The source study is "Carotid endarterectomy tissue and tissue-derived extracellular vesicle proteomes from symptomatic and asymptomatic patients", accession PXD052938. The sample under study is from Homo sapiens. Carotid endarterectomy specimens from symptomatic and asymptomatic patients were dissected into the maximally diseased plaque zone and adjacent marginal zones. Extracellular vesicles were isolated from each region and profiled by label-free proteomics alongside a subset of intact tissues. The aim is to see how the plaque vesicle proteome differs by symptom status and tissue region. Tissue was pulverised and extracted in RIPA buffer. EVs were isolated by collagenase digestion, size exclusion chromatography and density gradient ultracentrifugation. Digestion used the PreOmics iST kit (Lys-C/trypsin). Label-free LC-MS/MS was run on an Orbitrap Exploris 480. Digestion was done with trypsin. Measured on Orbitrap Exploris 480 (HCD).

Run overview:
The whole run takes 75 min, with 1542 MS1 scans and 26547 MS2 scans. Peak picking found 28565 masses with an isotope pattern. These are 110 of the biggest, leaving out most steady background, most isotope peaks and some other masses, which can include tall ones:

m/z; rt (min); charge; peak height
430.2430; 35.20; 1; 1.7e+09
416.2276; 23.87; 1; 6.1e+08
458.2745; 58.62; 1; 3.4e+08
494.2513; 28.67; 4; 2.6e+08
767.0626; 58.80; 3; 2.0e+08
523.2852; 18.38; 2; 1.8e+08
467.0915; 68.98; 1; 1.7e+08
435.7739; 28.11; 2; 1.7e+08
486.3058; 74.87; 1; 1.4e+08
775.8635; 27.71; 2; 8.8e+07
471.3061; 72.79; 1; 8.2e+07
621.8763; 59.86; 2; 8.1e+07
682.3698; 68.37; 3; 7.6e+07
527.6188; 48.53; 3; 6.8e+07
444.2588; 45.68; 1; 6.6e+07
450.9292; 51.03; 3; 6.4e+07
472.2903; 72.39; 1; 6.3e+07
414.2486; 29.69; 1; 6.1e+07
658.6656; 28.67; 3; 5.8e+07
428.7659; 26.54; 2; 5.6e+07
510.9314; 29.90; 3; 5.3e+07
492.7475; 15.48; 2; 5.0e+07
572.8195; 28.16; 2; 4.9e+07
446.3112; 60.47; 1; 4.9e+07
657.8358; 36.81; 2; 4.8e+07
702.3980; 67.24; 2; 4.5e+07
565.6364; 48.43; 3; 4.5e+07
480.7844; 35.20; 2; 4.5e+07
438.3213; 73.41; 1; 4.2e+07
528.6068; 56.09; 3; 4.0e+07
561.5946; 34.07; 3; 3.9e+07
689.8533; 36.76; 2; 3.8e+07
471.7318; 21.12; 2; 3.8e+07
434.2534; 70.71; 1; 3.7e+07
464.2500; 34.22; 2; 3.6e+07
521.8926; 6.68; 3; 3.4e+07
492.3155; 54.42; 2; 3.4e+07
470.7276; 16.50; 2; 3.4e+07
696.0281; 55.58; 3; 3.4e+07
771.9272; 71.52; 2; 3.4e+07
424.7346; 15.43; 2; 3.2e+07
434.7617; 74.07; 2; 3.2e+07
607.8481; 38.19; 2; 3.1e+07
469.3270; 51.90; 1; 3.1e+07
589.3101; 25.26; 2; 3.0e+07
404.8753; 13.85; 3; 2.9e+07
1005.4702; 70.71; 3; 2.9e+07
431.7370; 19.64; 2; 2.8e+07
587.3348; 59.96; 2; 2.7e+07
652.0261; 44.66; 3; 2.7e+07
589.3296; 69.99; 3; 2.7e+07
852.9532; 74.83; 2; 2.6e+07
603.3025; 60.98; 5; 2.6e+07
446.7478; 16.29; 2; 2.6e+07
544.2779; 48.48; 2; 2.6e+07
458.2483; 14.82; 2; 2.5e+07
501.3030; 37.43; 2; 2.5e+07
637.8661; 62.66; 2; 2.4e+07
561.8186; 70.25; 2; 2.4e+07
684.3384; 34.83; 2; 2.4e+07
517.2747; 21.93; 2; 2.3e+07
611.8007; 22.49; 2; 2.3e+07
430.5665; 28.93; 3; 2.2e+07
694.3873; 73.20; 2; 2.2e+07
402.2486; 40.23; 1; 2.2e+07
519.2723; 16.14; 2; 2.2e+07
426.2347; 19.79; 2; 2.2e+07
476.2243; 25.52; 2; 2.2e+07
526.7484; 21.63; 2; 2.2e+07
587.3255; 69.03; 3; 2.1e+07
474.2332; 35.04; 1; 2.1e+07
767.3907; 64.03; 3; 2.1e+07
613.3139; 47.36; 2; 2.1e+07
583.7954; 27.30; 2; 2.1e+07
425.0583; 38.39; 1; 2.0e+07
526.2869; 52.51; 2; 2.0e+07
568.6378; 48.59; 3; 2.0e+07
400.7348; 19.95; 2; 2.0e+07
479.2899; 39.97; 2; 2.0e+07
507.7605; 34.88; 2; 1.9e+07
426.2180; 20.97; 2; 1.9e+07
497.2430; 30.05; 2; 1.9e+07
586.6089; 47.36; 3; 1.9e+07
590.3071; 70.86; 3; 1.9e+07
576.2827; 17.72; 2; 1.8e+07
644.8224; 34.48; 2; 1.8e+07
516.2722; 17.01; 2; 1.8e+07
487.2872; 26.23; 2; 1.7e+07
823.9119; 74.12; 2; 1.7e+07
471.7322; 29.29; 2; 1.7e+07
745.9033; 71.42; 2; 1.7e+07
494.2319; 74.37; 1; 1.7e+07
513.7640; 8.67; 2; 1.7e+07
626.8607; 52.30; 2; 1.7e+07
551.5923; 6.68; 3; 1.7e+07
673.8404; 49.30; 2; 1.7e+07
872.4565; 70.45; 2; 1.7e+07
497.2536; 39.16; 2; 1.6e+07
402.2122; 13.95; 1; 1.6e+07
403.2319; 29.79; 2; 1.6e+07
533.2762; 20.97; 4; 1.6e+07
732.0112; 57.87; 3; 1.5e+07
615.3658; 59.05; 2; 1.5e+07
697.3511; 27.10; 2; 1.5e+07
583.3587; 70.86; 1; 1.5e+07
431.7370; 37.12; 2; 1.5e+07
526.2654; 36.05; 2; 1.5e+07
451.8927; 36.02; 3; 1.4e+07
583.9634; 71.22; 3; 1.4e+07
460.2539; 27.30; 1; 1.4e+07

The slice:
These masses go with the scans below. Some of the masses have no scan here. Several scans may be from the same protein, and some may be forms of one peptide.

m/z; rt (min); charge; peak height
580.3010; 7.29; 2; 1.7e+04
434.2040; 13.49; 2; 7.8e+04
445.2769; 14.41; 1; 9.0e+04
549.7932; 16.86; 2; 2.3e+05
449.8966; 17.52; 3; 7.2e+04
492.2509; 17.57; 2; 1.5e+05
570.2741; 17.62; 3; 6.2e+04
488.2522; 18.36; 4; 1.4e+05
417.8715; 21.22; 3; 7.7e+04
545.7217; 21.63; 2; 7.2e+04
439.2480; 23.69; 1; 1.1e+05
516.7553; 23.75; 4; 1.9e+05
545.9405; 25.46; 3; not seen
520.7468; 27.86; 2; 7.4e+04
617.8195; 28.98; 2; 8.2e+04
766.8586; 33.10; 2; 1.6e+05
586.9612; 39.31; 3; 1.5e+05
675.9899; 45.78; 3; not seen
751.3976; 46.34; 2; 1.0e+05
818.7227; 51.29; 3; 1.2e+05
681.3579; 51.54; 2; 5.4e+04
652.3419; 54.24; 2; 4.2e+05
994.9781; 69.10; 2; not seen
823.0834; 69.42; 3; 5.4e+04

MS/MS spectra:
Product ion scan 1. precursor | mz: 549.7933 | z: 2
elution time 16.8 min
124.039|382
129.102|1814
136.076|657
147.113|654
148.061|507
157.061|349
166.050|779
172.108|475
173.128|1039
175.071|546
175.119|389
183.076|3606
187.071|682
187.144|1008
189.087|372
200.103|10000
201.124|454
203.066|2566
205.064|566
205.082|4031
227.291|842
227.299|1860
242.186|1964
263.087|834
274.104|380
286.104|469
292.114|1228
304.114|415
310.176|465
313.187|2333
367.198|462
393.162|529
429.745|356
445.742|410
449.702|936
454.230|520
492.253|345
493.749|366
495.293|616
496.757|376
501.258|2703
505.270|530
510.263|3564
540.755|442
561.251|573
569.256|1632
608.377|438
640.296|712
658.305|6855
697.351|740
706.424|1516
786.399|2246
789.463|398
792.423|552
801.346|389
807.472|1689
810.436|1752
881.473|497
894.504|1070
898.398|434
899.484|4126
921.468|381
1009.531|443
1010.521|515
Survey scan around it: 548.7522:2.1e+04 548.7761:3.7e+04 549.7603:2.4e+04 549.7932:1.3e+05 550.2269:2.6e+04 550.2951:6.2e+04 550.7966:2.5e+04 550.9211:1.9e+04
Candidate sequences: {"AQLKPPATSDA": "99%"}
Annotated peaks: b2 200.103, y7 658.305, y9 899.484, y2 205.082, b2-NH3 183.076, SD internal 203.066, b3 313.187, y8 786.399, LK internal 242.186, b8 807.472, PPATSD internal 569.256, b7 706.424, y3 292.114, b9 894.504, y7-H2O 640.296, y2-H2O 187.071, y6 561.251, SD-CO internal 175.071, b10++ 505.270, y4 393.162, PPATS internal 454.230, y10-NH3 1010.521, y9-H2O 881.473, a2 172.108, TSD-H2O internal 286.104, PPAT internal 367.198, b10 1009.531, TSD internal 304.114, b8-H2O 789.463, y3-H2O 274.104, b10-NH3++ 496.757, TS internal 189.087

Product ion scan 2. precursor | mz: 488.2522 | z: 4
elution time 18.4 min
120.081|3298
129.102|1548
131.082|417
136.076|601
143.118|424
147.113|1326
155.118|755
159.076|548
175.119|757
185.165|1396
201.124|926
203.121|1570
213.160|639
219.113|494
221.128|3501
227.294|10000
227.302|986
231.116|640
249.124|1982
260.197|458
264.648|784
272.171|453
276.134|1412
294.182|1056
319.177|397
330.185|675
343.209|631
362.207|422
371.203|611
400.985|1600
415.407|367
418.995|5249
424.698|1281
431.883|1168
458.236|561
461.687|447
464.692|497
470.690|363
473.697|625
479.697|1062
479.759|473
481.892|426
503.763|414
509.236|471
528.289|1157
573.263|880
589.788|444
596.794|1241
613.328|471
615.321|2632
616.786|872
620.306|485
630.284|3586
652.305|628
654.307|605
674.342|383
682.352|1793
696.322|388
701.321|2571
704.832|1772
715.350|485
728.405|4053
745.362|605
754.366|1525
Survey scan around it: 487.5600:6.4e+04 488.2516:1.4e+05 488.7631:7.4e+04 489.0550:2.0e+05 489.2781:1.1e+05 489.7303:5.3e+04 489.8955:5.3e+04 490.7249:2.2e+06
Candidate sequences: {"VMVIVTDGESHDNHRLK": "90%"}
Annotated peaks: y12++ 704.832, a2 203.121, y1-H2O 129.102, y13++ 754.366, y1 147.113, y10++ 596.794, b3 330.185, b2 231.116, y11++ 654.307, y13-H2O++ 745.362, y2 260.197, y8++ 503.763, y12-NH3++ 696.322

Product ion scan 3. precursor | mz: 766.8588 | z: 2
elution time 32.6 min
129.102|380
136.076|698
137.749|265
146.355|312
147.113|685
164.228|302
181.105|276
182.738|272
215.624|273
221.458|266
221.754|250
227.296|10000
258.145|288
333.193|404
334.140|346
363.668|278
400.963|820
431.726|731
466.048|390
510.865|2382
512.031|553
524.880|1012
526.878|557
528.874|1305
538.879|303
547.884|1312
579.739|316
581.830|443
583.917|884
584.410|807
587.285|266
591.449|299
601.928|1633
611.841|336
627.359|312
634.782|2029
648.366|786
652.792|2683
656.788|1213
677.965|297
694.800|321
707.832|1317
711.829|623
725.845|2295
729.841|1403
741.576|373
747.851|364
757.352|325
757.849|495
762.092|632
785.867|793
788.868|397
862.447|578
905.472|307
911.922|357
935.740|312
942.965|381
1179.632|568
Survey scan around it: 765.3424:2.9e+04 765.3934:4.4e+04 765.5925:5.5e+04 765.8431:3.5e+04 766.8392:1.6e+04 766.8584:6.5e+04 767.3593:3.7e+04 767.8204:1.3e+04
Candidate sequences: unassigned

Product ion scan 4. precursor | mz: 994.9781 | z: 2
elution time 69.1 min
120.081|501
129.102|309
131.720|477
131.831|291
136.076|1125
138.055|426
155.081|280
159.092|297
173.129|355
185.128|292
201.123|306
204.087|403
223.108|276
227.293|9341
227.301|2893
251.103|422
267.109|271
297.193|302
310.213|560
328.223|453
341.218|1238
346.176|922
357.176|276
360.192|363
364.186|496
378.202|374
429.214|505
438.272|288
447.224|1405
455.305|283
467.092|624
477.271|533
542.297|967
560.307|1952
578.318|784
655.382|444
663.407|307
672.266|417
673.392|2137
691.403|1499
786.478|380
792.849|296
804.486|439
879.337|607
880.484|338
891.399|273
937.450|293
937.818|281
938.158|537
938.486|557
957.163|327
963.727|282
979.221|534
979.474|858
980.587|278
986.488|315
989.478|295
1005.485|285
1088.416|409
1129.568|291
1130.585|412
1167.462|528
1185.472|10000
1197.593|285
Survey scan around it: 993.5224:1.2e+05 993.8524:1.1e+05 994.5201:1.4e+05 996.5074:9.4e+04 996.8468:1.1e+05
Candidate sequences: {"ISYLTLLPSAEESYDC[+57.0215]K": "99%"}
Annotated peaks: y10 1185.472, b6-H2O 673.392, b5-H2O 560.307, b6 691.403, Imm-Y 136.076, b3-H2O 346.176, b5 578.318, LTL-H2O internal 310.213, b4 477.271, y10-H2O 1167.462, b3 364.186, LTL internal 328.223, b7 804.486, SY internal 251.103, y5 672.266, y9 1088.416, b7-H2O 786.478, YLT internal 378.202, YLT-H2O internal 360.192, a2 173.129, y1-H2O 129.102, a6 663.407, b2 201.123, SY-CO internal 223.108

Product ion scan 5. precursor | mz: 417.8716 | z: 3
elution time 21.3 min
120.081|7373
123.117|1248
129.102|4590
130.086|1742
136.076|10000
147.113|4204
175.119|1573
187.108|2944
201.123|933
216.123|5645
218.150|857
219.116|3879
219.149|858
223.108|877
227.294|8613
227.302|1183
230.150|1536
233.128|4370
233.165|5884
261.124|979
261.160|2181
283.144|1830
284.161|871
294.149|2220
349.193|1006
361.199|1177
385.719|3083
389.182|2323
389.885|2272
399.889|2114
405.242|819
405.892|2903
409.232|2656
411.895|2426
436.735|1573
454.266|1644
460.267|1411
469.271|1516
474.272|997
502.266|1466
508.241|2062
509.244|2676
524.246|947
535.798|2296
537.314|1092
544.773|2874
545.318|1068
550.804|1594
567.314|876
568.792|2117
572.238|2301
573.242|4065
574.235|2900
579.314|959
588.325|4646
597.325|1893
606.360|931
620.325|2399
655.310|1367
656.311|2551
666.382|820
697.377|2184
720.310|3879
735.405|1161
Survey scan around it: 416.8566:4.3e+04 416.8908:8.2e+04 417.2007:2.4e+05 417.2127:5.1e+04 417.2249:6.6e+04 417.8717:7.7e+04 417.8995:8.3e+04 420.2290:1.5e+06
Candidate sequences: {"YSEHFLQEAK": "99%"}
Annotated peaks: Imm-Y 136.076, Imm-F 120.081, y1-H2O 129.102, y1 147.113, y9++ 544.773, b6++ 389.182, y1-NH3 130.086, y7++ 436.735, y6 735.405, y2-NH3 201.123, a2 223.108, y2 218.150

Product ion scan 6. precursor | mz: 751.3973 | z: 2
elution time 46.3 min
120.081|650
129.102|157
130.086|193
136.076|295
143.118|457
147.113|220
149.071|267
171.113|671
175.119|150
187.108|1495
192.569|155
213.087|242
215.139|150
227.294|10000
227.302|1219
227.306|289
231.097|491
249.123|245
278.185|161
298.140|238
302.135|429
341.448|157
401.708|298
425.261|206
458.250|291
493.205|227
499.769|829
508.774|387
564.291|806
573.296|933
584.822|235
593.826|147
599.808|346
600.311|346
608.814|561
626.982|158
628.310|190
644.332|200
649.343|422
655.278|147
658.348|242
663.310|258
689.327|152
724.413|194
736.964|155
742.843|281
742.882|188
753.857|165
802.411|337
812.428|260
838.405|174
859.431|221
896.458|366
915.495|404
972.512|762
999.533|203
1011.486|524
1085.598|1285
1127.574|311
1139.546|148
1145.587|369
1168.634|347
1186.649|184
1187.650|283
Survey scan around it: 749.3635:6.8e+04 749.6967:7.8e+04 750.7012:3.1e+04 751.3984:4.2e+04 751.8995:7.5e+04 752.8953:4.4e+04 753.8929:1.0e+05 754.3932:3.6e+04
Candidate sequences: {"VAPEEHPVLLTEAP": "99%"}
Annotated peaks: y2 187.108, b10 1085.598, b9 972.512, b2 171.113, y11-H2O++ 608.814, a2 143.118, TEA internal 302.135, b12-H2O++ 649.343, b11-H2O 1168.634, b6 663.310, b12++ 658.348, y3-H2O 298.140, b11-H2O++ 584.822, PEEH internal 493.205, b8 859.431, precursor-NH3++ 742.882, b11 1186.649, PEEHPV internal 689.327, b11++ 593.826

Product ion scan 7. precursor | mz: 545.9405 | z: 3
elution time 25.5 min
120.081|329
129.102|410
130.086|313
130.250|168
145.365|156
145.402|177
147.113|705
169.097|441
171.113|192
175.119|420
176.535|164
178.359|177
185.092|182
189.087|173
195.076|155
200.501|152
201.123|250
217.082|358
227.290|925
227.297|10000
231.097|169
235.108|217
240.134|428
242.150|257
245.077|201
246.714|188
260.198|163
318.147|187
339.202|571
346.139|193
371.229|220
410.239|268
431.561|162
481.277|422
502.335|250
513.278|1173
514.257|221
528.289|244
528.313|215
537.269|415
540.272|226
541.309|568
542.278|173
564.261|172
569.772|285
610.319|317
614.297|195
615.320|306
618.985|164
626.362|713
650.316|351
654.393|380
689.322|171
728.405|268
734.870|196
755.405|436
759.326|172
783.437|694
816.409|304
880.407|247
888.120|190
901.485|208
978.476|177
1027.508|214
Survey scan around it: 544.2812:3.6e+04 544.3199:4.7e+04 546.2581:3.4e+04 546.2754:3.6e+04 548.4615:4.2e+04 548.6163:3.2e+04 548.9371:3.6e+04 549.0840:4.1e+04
Candidate sequences: {"RIQDLETENM[+15.9949]ELK at M+1": "90%"}
Annotated peaks: b4 513.278, b5 626.362, y1 147.113, b6 755.405, y1-H2O 129.102, y5 650.316, y1-NH3 130.086, y7-CH4SO 816.409, y7 880.407, y3-H2O 371.229, y2 260.198

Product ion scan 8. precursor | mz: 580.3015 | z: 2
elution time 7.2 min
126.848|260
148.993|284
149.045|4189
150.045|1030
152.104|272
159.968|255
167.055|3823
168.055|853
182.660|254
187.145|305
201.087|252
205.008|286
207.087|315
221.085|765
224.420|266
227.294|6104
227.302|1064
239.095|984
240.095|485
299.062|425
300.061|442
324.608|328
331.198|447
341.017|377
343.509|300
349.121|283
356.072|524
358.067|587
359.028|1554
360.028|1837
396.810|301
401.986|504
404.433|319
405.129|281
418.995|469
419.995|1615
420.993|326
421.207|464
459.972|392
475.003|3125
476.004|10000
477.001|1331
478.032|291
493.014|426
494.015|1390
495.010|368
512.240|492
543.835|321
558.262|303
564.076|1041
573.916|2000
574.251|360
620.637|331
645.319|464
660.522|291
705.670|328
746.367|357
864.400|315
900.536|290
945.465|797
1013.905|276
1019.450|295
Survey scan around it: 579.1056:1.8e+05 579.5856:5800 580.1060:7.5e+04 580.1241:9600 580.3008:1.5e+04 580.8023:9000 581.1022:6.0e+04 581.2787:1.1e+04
Candidate sequences: {"LTAQTGEQPSK": "45%"}
Annotated peaks: y9 945.465, y6 645.319, y3 331.198, y7 746.367, a2 187.145

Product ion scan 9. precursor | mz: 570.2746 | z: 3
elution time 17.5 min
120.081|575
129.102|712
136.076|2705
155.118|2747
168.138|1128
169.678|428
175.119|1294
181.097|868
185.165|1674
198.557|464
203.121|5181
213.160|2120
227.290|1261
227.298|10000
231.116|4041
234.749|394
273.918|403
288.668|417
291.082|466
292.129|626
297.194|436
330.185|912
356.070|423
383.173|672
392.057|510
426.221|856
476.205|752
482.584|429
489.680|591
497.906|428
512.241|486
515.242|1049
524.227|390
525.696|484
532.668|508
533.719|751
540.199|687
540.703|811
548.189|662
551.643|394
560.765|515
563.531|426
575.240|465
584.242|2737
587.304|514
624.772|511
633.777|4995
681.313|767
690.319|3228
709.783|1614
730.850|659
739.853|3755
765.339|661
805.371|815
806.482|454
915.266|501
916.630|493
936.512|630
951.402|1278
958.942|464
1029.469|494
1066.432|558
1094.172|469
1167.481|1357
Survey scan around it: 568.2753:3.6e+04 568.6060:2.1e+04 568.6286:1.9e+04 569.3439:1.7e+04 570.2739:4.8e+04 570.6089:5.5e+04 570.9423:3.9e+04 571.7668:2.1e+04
Against scan 2, the neutral mass is about 241.18 Da lighter. The peaks in common include scan 2's b2 and b3. Shifted by that mass, divided by the ion's charge: scan 2's y8++ to 383.173 (y6++ here), y10++ to 476.205 (y8++ here), y11++ to 533.719 (y9++ here), y12++ to 584.242 (y10++ here), y13++ to 633.777 (y11++ here).
Candidate sequences: {"VMVIVTDGESHDNHR": "99%"}
Annotated peaks: a2 203.121, y11++ 633.777, b2 231.116, y13++ 739.853, y12++ 690.319, y10++ 584.242, VI internal 213.160, VI-CO internal 185.165, y10 1167.481, y1 175.119, y8 951.402, b3 330.185, y3 426.221, y14++ 805.371, y12-H2O++ 681.313, y8++ 476.205, y9++ 533.719, y6++ 383.173, y6 765.339, y13-H2O++ 730.850, y9 1066.432, y11-H2O++ 624.772, y10-H2O++ 575.240, y4-NH3 524.227

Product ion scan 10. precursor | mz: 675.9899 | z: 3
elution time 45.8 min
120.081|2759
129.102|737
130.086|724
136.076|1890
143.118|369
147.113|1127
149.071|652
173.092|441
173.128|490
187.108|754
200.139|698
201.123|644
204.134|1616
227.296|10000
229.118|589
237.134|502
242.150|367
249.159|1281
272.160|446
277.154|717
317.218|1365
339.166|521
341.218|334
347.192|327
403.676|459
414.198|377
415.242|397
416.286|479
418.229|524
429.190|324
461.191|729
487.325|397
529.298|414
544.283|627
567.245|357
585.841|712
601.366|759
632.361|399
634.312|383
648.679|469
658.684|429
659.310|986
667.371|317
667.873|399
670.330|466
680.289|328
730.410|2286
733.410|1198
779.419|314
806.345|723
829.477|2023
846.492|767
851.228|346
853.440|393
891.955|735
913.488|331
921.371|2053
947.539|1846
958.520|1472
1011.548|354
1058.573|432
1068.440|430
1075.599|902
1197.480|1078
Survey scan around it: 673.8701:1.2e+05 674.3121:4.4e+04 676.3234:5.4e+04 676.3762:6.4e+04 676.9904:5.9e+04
Candidate sequences: {"SRSNVDM[+15.9949]DFEVENAVLGK": "99%"}
Annotated peaks: Imm-F 120.081, y7 730.410, b8 921.371, y8 829.477, y2 204.134, y9 958.520, y3 317.218, y1 147.113, b10 1197.480, b6 659.310, y6 601.366, y2-NH3 187.108, y1-H2O 129.102, b8++ 461.191, y1-NH3 130.086, b7 806.345, EV-CO internal 201.123, b5 544.283, EV internal 229.118, y4 416.286, b7++ 403.676, b9 1068.440, y8++ 415.242, y5 487.325, VENA internal 414.198, AVLG internal 341.218

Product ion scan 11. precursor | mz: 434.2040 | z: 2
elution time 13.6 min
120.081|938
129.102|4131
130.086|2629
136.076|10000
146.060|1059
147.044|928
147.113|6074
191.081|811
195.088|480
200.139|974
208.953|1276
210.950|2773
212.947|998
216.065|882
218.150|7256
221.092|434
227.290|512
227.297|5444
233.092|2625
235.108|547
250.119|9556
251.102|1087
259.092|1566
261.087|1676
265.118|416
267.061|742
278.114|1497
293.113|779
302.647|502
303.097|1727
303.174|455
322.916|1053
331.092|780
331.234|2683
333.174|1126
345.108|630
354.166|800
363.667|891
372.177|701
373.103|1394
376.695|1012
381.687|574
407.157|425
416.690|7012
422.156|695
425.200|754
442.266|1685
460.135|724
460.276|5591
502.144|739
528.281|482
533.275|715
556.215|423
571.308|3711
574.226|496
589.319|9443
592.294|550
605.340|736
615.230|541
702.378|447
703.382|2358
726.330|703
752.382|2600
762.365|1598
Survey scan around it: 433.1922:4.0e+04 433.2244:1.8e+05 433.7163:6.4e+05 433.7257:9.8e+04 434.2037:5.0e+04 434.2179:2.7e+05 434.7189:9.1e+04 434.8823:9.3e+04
Candidate sequences: {"SDHSFFK": "90%"}
Annotated peaks: y1 147.113, y1-H2O 129.102, y1-NH3 130.086, y6-H2O 762.365, y5++ 333.174, Imm-F 120.081, precursor-H2O++ 425.200, y6-H2O++ 381.687, b5 574.226, y4 528.281, b5-H2O 556.215
Likely also present: NYEEIAK (2+, m/z 433.72): y2 218.150, b2 278.114, y3 331.234, b3 407.157, y4 460.276, y5 589.319, y6 752.382

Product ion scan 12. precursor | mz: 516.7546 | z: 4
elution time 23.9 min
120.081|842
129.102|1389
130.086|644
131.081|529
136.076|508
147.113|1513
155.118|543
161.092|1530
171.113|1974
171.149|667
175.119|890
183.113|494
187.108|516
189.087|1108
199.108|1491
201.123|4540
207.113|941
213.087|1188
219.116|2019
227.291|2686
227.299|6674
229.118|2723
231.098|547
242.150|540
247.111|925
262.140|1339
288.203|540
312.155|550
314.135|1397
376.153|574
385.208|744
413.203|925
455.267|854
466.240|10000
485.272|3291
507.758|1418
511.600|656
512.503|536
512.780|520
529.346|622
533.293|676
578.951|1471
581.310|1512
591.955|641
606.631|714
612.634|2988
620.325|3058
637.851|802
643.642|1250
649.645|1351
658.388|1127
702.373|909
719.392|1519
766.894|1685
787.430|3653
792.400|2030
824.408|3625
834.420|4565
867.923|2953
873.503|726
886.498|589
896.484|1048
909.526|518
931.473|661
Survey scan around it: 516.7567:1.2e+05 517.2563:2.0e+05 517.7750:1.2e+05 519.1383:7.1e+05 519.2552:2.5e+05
Candidate sequences: {"VETSDEEIHDLHQRIDK": "99%"}
Annotated peaks: a2 201.123, y13++ 824.408, y15+++ 612.634, y14++ 867.923, b2 229.118, y12++ 766.894, y1 147.113, y9++ 581.310, y14+++ 578.951, y1-H2O 129.102, y2 262.140, y11++ 702.373, y7++ 455.267, y10++ 637.851, y12+++ 511.600, y1-NH3 130.086, b3-H2O 312.155, precursor-NH3++++ 512.503, y8++ 512.780, y7 909.526

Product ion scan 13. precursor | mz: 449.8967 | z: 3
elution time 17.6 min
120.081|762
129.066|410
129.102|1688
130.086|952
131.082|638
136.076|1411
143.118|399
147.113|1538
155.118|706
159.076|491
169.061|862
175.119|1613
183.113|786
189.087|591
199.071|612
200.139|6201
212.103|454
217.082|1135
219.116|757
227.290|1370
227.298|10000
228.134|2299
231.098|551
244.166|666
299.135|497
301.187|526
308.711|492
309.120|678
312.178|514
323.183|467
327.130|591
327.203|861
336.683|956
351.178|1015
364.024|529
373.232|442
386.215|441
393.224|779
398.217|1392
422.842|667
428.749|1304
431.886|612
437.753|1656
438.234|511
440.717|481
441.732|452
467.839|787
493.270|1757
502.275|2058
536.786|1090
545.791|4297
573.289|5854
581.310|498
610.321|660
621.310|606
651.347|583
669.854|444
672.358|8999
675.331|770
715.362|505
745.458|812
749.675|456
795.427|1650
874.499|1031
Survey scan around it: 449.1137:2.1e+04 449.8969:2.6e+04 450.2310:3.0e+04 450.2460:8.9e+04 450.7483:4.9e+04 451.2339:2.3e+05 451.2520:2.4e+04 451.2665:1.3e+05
Candidate sequences: {"EGASEEEIRLSK": "99%"}
Annotated peaks: y9++ 545.791, y8++ 502.275, y8-H2O++ 493.270, y1-H2O 129.102, y7++ 437.753, y1 147.113, y7-H2O++ 428.749, y9-H2O++ 536.786, y7 874.499, y1-NH3 130.086, b2-H2O 169.061, y6 745.458, b4-H2O 327.130, y10++ 581.310, y5++ 308.711, a2 159.076, y6++ 373.232

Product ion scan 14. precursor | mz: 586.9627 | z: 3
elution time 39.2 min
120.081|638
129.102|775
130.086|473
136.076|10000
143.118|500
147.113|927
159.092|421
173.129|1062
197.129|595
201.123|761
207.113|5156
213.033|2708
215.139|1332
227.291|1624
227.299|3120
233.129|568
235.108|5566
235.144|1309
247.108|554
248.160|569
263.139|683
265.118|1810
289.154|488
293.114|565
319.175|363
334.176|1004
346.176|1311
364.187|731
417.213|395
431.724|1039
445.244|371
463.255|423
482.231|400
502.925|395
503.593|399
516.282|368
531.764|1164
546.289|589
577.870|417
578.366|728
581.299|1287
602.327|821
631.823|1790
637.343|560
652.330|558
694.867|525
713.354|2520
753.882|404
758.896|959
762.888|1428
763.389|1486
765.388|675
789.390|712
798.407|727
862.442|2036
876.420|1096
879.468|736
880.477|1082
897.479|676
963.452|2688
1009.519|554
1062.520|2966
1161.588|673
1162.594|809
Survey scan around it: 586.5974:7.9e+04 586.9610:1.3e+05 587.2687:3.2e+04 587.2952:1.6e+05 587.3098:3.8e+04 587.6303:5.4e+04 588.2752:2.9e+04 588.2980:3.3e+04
Candidate sequences: {"YAVYTVVSSHEQFTK": "99%"}
Annotated peaks: Imm-Y 136.076, b2 235.108, a2 207.113, y9 1062.520, y8 963.452, y12++ 713.354, YT internal 265.118, y11++ 631.823, y13++ isotope 763.389, y13++ 762.888, VYT-H2O internal 346.176, VY-CO internal 235.144, y10++ 581.299, y9++ 531.764, y7 876.420, TV-CO internal 173.129, b3 334.176, y1 147.113, y10 isotope 1162.594, y1-H2O 129.102, TV internal 201.123, VYT internal 364.187, y14++ 798.407, y6 789.390, VY internal 263.139, y10 1161.588, Imm-F 120.081, y2 248.160, y5 652.330, YT-H2O internal 247.108, y1-NH3 130.086, VYTV internal 463.255, y13-H2O++ 753.882, y8++ 482.231

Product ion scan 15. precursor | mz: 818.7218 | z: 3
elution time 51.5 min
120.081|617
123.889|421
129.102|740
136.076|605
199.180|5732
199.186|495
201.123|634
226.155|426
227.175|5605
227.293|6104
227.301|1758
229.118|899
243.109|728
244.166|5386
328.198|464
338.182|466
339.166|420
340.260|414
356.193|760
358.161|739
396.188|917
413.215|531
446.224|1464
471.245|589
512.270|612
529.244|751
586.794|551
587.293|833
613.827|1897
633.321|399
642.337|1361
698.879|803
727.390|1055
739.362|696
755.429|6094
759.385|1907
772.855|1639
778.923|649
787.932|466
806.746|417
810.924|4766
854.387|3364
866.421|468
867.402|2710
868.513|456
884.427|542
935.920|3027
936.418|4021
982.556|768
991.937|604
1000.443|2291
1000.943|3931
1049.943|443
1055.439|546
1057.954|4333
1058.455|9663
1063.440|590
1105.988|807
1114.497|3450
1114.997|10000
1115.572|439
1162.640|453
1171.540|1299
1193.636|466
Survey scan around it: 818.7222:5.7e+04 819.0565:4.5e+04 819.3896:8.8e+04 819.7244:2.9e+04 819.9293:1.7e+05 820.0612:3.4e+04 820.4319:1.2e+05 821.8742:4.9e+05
Candidate sequences: {"LLIDEYYNEEGLQN[+0.9840]GEGQRGR": "85%"}
Annotated peaks: y18++ isotope 1058.455, a2 199.180, b2 227.175, y18++ 1057.954, y16++ isotope 936.418, y17++ isotope 1000.943, y19++ 1114.497, y15++ 854.387, y16++ 935.920, y17++ 1000.443, y7 759.385, y14++ 772.855, y19-NH3++ 1105.988, IDE internal 358.161, Imm-Y 136.076, y17-NH3++ 991.937, LIDE internal 471.245, y11++ 586.794, b3 340.260

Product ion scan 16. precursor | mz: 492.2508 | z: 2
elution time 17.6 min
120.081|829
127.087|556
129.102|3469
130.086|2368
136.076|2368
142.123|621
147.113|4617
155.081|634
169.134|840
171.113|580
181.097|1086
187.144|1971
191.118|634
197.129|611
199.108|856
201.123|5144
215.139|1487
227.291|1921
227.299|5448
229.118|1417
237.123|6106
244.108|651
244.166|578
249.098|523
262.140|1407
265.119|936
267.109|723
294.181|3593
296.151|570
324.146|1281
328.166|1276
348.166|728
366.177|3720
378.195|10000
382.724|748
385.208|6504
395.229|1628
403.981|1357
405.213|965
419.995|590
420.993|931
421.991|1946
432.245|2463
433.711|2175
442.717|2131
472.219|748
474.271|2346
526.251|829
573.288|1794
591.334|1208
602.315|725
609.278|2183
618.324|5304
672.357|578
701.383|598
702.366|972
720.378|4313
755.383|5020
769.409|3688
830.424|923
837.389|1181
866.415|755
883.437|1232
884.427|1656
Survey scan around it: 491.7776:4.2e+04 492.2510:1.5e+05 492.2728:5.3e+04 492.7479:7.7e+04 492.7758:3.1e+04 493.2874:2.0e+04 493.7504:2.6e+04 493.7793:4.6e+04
Candidate sequences: {"VEHWGLDK": "99%"}
Annotated peaks: y6++ 378.195, y5 618.324, a2 201.123, y6 755.383, y1 147.113, b3 366.177, y1-H2O 129.102, y4 432.245, y1-NH3 130.086, b5 609.278, y7-H2O++ 433.711, y7++ 442.717, y7 884.427, b2 229.118, y2 262.140, HW internal 324.146, b7 837.389, y7-H2O 866.415, WGLD internal 472.219, b3-H2O 348.166, EH internal 267.109, WG internal 244.108, GL internal 171.113, HW-CO internal 296.151, EH-H2O internal 249.098

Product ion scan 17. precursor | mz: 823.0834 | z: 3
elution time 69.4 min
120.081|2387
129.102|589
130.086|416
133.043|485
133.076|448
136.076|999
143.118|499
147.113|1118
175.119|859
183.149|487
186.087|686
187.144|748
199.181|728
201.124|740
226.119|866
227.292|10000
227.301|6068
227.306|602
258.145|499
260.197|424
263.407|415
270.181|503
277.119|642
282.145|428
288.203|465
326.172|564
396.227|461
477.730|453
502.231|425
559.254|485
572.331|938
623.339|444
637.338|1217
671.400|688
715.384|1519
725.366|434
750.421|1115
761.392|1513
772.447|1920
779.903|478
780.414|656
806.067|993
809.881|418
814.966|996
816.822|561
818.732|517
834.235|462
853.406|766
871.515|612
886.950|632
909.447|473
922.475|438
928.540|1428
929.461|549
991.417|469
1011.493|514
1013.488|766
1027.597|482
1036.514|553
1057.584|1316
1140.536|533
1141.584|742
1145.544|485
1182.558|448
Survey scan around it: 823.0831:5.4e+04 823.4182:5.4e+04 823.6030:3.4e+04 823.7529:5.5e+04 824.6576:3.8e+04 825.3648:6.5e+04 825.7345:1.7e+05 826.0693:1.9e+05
Candidate sequences: {"ANPLDNNGIEPGAFEGVTVFHIR": "99%"}
Annotated peaks: Imm-F 120.081, y6 772.447, y13++ 715.384, y21+++ 761.392, y8 928.540, y9 1057.584, y4 572.331, PGA internal 226.119, y1 175.119, y21++ 1141.584, y5 671.400, b2 186.087, y7 871.515, PLD internal 326.172, y19++ 1036.514, GVT internal 258.145, PGAFEG internal 559.254, y14++ 779.903, b9 909.447, y2 288.203, b4 396.227, PGAFE internal 502.231

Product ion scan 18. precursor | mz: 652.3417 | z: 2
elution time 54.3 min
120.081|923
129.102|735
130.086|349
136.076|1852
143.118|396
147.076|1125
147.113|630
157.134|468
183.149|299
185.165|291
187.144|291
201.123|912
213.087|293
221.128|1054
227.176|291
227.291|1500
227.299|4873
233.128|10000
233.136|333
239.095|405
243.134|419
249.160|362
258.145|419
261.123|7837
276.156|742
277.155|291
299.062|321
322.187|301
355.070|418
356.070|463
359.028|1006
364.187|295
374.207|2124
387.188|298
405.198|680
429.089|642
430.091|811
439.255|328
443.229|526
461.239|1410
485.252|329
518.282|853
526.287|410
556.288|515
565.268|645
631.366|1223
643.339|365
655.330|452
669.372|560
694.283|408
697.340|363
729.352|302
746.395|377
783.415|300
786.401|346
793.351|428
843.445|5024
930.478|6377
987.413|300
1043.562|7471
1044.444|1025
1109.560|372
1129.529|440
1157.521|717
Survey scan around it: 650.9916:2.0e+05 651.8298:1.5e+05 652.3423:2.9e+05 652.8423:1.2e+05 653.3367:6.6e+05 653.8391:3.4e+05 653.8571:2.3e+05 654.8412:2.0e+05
Candidate sequences: {"PYLSPDILEEK": "99%"}
Annotated peaks: a2 233.128, b2 261.123, y9 1043.562, y8 930.478, y7 843.445, b3 374.207, Imm-Y 136.076, b4 461.239, y5 631.366, LS internal 201.123, y4 518.282, y2 276.156, y1-H2O 129.102, y3 405.198, y1 147.113, b4-H2O 443.229, LE internal 243.134, y2-H2O 258.145, y6 746.395, precursor-H2O++ 643.339, PDILEE internal 697.340, YL-CO internal 249.160, y1-NH3 130.086, b7 786.401, PDIL internal 439.255, y3-H2O 387.188, YLS internal 364.187, PD internal 213.087, YL internal 277.155, IL internal 227.176

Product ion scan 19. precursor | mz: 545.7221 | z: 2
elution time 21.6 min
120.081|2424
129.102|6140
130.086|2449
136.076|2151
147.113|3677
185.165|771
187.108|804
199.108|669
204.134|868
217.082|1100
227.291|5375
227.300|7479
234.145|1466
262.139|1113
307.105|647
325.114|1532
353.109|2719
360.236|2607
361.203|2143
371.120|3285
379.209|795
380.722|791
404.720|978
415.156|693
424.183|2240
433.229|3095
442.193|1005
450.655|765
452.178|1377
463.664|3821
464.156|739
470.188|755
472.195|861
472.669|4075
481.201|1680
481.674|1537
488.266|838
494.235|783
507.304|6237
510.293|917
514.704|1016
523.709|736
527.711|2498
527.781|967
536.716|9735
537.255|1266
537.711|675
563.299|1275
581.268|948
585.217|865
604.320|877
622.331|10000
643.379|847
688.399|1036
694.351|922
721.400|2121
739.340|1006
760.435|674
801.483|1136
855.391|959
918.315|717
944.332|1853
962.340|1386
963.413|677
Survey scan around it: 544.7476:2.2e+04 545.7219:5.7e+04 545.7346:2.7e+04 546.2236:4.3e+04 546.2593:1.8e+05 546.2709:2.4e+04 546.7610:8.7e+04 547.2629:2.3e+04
Candidate sequences: {"KMFC[+57.0215]DM[+15.9949]DK": "45%", "KM[+15.9949]FC[+57.0215]DMDK": "40%"}
The site of the modification is ambiguous.
Annotated peaks (first sequence): precursor-H2O++ 536.716, y1-H2O 129.102, b7++ 472.669, b7-H2O++ 463.664, y1 147.113, y1-NH3 130.086, Imm-F 120.081, b7 944.332, y7++ 481.674, y7 962.340, y2 262.139, b7-NH3++ 464.156, b6++ 415.156

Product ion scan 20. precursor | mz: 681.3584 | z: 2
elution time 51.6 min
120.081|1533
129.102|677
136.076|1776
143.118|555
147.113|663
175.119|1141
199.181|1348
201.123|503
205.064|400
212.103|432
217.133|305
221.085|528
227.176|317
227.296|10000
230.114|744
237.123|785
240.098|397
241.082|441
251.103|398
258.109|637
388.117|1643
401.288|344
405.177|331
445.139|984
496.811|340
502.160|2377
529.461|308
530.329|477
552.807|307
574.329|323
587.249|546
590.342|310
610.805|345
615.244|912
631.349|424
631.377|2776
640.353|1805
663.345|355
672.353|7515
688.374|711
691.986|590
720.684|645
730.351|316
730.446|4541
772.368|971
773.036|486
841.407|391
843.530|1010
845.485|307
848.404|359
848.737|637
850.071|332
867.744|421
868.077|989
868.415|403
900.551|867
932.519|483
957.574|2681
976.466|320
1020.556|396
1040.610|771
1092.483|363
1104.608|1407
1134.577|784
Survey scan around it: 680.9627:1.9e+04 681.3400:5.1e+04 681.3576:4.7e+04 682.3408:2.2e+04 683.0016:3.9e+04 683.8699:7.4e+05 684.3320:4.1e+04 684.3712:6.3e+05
Candidate sequences: {"QEM[+15.9949]GGIVTELIR": "99%"}
Annotated peaks: precursor-H2O++ 672.353, y6 730.446, y5 631.377, y9 957.574, b5-NH3 502.160, b3-NH3 388.117, y10 1104.608, LI-CO internal 199.181, y1 175.119, y7 843.530, b4-NH3 445.139, b6-NH3 615.244, y8 900.551, y10-CH4SO 1040.610, a2 230.114, b2 258.109, VT internal 201.123, y4 530.329, b2-NH3 241.082, M[+15.9949]G internal 205.064, b2-H2O 240.098, y3 401.288, LI internal 227.176, y10++ 552.807

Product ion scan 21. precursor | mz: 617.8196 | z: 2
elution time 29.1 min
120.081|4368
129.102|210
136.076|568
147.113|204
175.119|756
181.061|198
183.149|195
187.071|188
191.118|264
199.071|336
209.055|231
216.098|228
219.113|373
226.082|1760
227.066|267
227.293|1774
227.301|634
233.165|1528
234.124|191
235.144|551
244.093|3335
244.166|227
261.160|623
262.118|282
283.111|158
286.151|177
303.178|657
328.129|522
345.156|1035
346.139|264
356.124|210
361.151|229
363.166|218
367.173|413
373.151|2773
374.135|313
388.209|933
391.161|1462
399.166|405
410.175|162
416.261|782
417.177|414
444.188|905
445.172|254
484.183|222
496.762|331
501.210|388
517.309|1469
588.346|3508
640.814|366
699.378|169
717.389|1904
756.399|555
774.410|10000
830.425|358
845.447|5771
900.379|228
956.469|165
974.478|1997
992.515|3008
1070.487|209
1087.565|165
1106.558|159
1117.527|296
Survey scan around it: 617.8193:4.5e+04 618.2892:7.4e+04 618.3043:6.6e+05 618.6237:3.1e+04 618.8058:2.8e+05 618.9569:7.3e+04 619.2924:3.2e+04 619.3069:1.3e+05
Candidate sequences: {"FLGSTEVEQPK": "99%"}
Annotated peaks: Imm-F 120.081, y9 974.478, a2 233.165, b2 261.160, y7 830.425, y2 244.166, y1-H2O 129.102, y1 147.113, y9-H2O 956.469, y10 1087.565
Likely also present: ENFAGEATLQR (2+, m/z 618.30): y1 175.119, b2 244.093, y2 303.178, b3 391.161, y3 416.261, y4 517.309, y5 588.346, y6 717.389, y7 774.410, y8 845.447, y9 992.515, y10 1106.558

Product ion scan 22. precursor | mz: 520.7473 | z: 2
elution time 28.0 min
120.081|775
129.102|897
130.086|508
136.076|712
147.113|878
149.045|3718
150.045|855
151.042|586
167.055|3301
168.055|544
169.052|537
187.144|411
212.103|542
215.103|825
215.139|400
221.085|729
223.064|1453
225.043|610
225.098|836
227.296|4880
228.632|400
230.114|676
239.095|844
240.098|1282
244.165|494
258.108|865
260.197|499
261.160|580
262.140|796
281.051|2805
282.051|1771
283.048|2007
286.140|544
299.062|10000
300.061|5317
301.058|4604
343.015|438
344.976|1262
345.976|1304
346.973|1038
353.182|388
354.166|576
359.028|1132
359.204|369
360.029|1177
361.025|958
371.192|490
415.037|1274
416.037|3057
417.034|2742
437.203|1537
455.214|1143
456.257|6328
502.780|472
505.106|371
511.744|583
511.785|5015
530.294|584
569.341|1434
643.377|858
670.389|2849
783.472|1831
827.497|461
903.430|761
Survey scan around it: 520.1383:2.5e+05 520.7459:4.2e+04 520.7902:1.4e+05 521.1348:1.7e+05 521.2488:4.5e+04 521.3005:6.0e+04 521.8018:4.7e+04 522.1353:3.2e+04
Candidate sequences: {"HSFYMLDK": "90%"}
Annotated peaks: y1-H2O 129.102, y1 147.113, b2 225.098, y2 262.140, Imm-F 120.081, y7 903.430, Imm-Y 136.076, precursor-H2O++ 511.744, y1-NH3 130.086
Likely also present: QEITLPPSR (2+, m/z 520.79): b2 258.108, y3 359.204, b3 371.192, y4 456.257, y5 569.341, y6 670.389, y7 783.472

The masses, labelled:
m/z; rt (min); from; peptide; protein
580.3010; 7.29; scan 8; LTAQTGEQPSK (only a guess); EPB42, if the peptide is right
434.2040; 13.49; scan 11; SDHSFFK; HLA-DQA1 (or a close relative)
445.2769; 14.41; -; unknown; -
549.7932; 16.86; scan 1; AQLKPPATSDA; ITGA5
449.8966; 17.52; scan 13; EGASEEEIRLSK; CES1
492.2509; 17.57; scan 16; VEHWGLDK; HLA-DQA1
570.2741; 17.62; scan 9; VMVIVTDGESHDNHR; ITGA1
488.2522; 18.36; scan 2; VMVIVTDGESHDNHRLK; ITGA1
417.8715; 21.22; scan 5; YSEHFLQEAK; GLT8D2
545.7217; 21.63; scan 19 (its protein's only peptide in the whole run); KMFC[+57.0215]DM[+15.9949]DK (site uncertain); TRIM43B (or a close relative) (rests on one peptide)
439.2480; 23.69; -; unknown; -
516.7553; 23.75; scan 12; VETSDEEIHDLHQRIDK; EPHX1
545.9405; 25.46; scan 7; RIQDLETENM[+15.9949]ELK at M+1; GULP1
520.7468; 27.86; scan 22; HSFYMLDK; ITGA1
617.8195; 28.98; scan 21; FLGSTEVEQPK; GULP1
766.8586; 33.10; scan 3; unknown; -
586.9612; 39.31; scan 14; YAVYTVVSSHEQFTK; ITGAX
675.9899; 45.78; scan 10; SRSNVDM[+15.9949]DFEVENAVLGK; F13A1
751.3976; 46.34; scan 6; VAPEEHPVLLTEAP; ACTB (or a close relative)
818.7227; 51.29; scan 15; LLIDEYYNEEGLQN[+0.9840]GEGQRGR; EPB42
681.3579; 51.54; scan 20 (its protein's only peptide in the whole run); QEM[+15.9949]GGIVTELIR; CD82 (rests on one peptide)
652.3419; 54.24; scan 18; PYLSPDILEEK; ATL3
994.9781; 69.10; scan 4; ISYLTLLPSAEESYDC[+57.0215]K; HLA-DQA1
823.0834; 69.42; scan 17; ANPLDNNGIEPGAFEGVTVFHIR; ASPN

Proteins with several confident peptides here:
- Scans 2, 9 and 22: 3 peptides of Integrin alpha-1 (ITGA1, P56199). These scans cover residues 275-291 and 759-766 of its 1179 residues.
- Scans 4, 11 and 16: 3 peptides of HLA class II histocompatibility antigen, DQ alpha 1 chain (HLA-DQA1, P01909). These scans cover residues 166-197 of its 254 residues. 1 of the peptides could also come from a close relative.
- Scans 7 and 21: 2 peptides of PTB domain-containing engulfment adapter protein 1 (GULP1, Q9UBP9). These scans cover residues 31-41 and 172-184 of its 304 residues.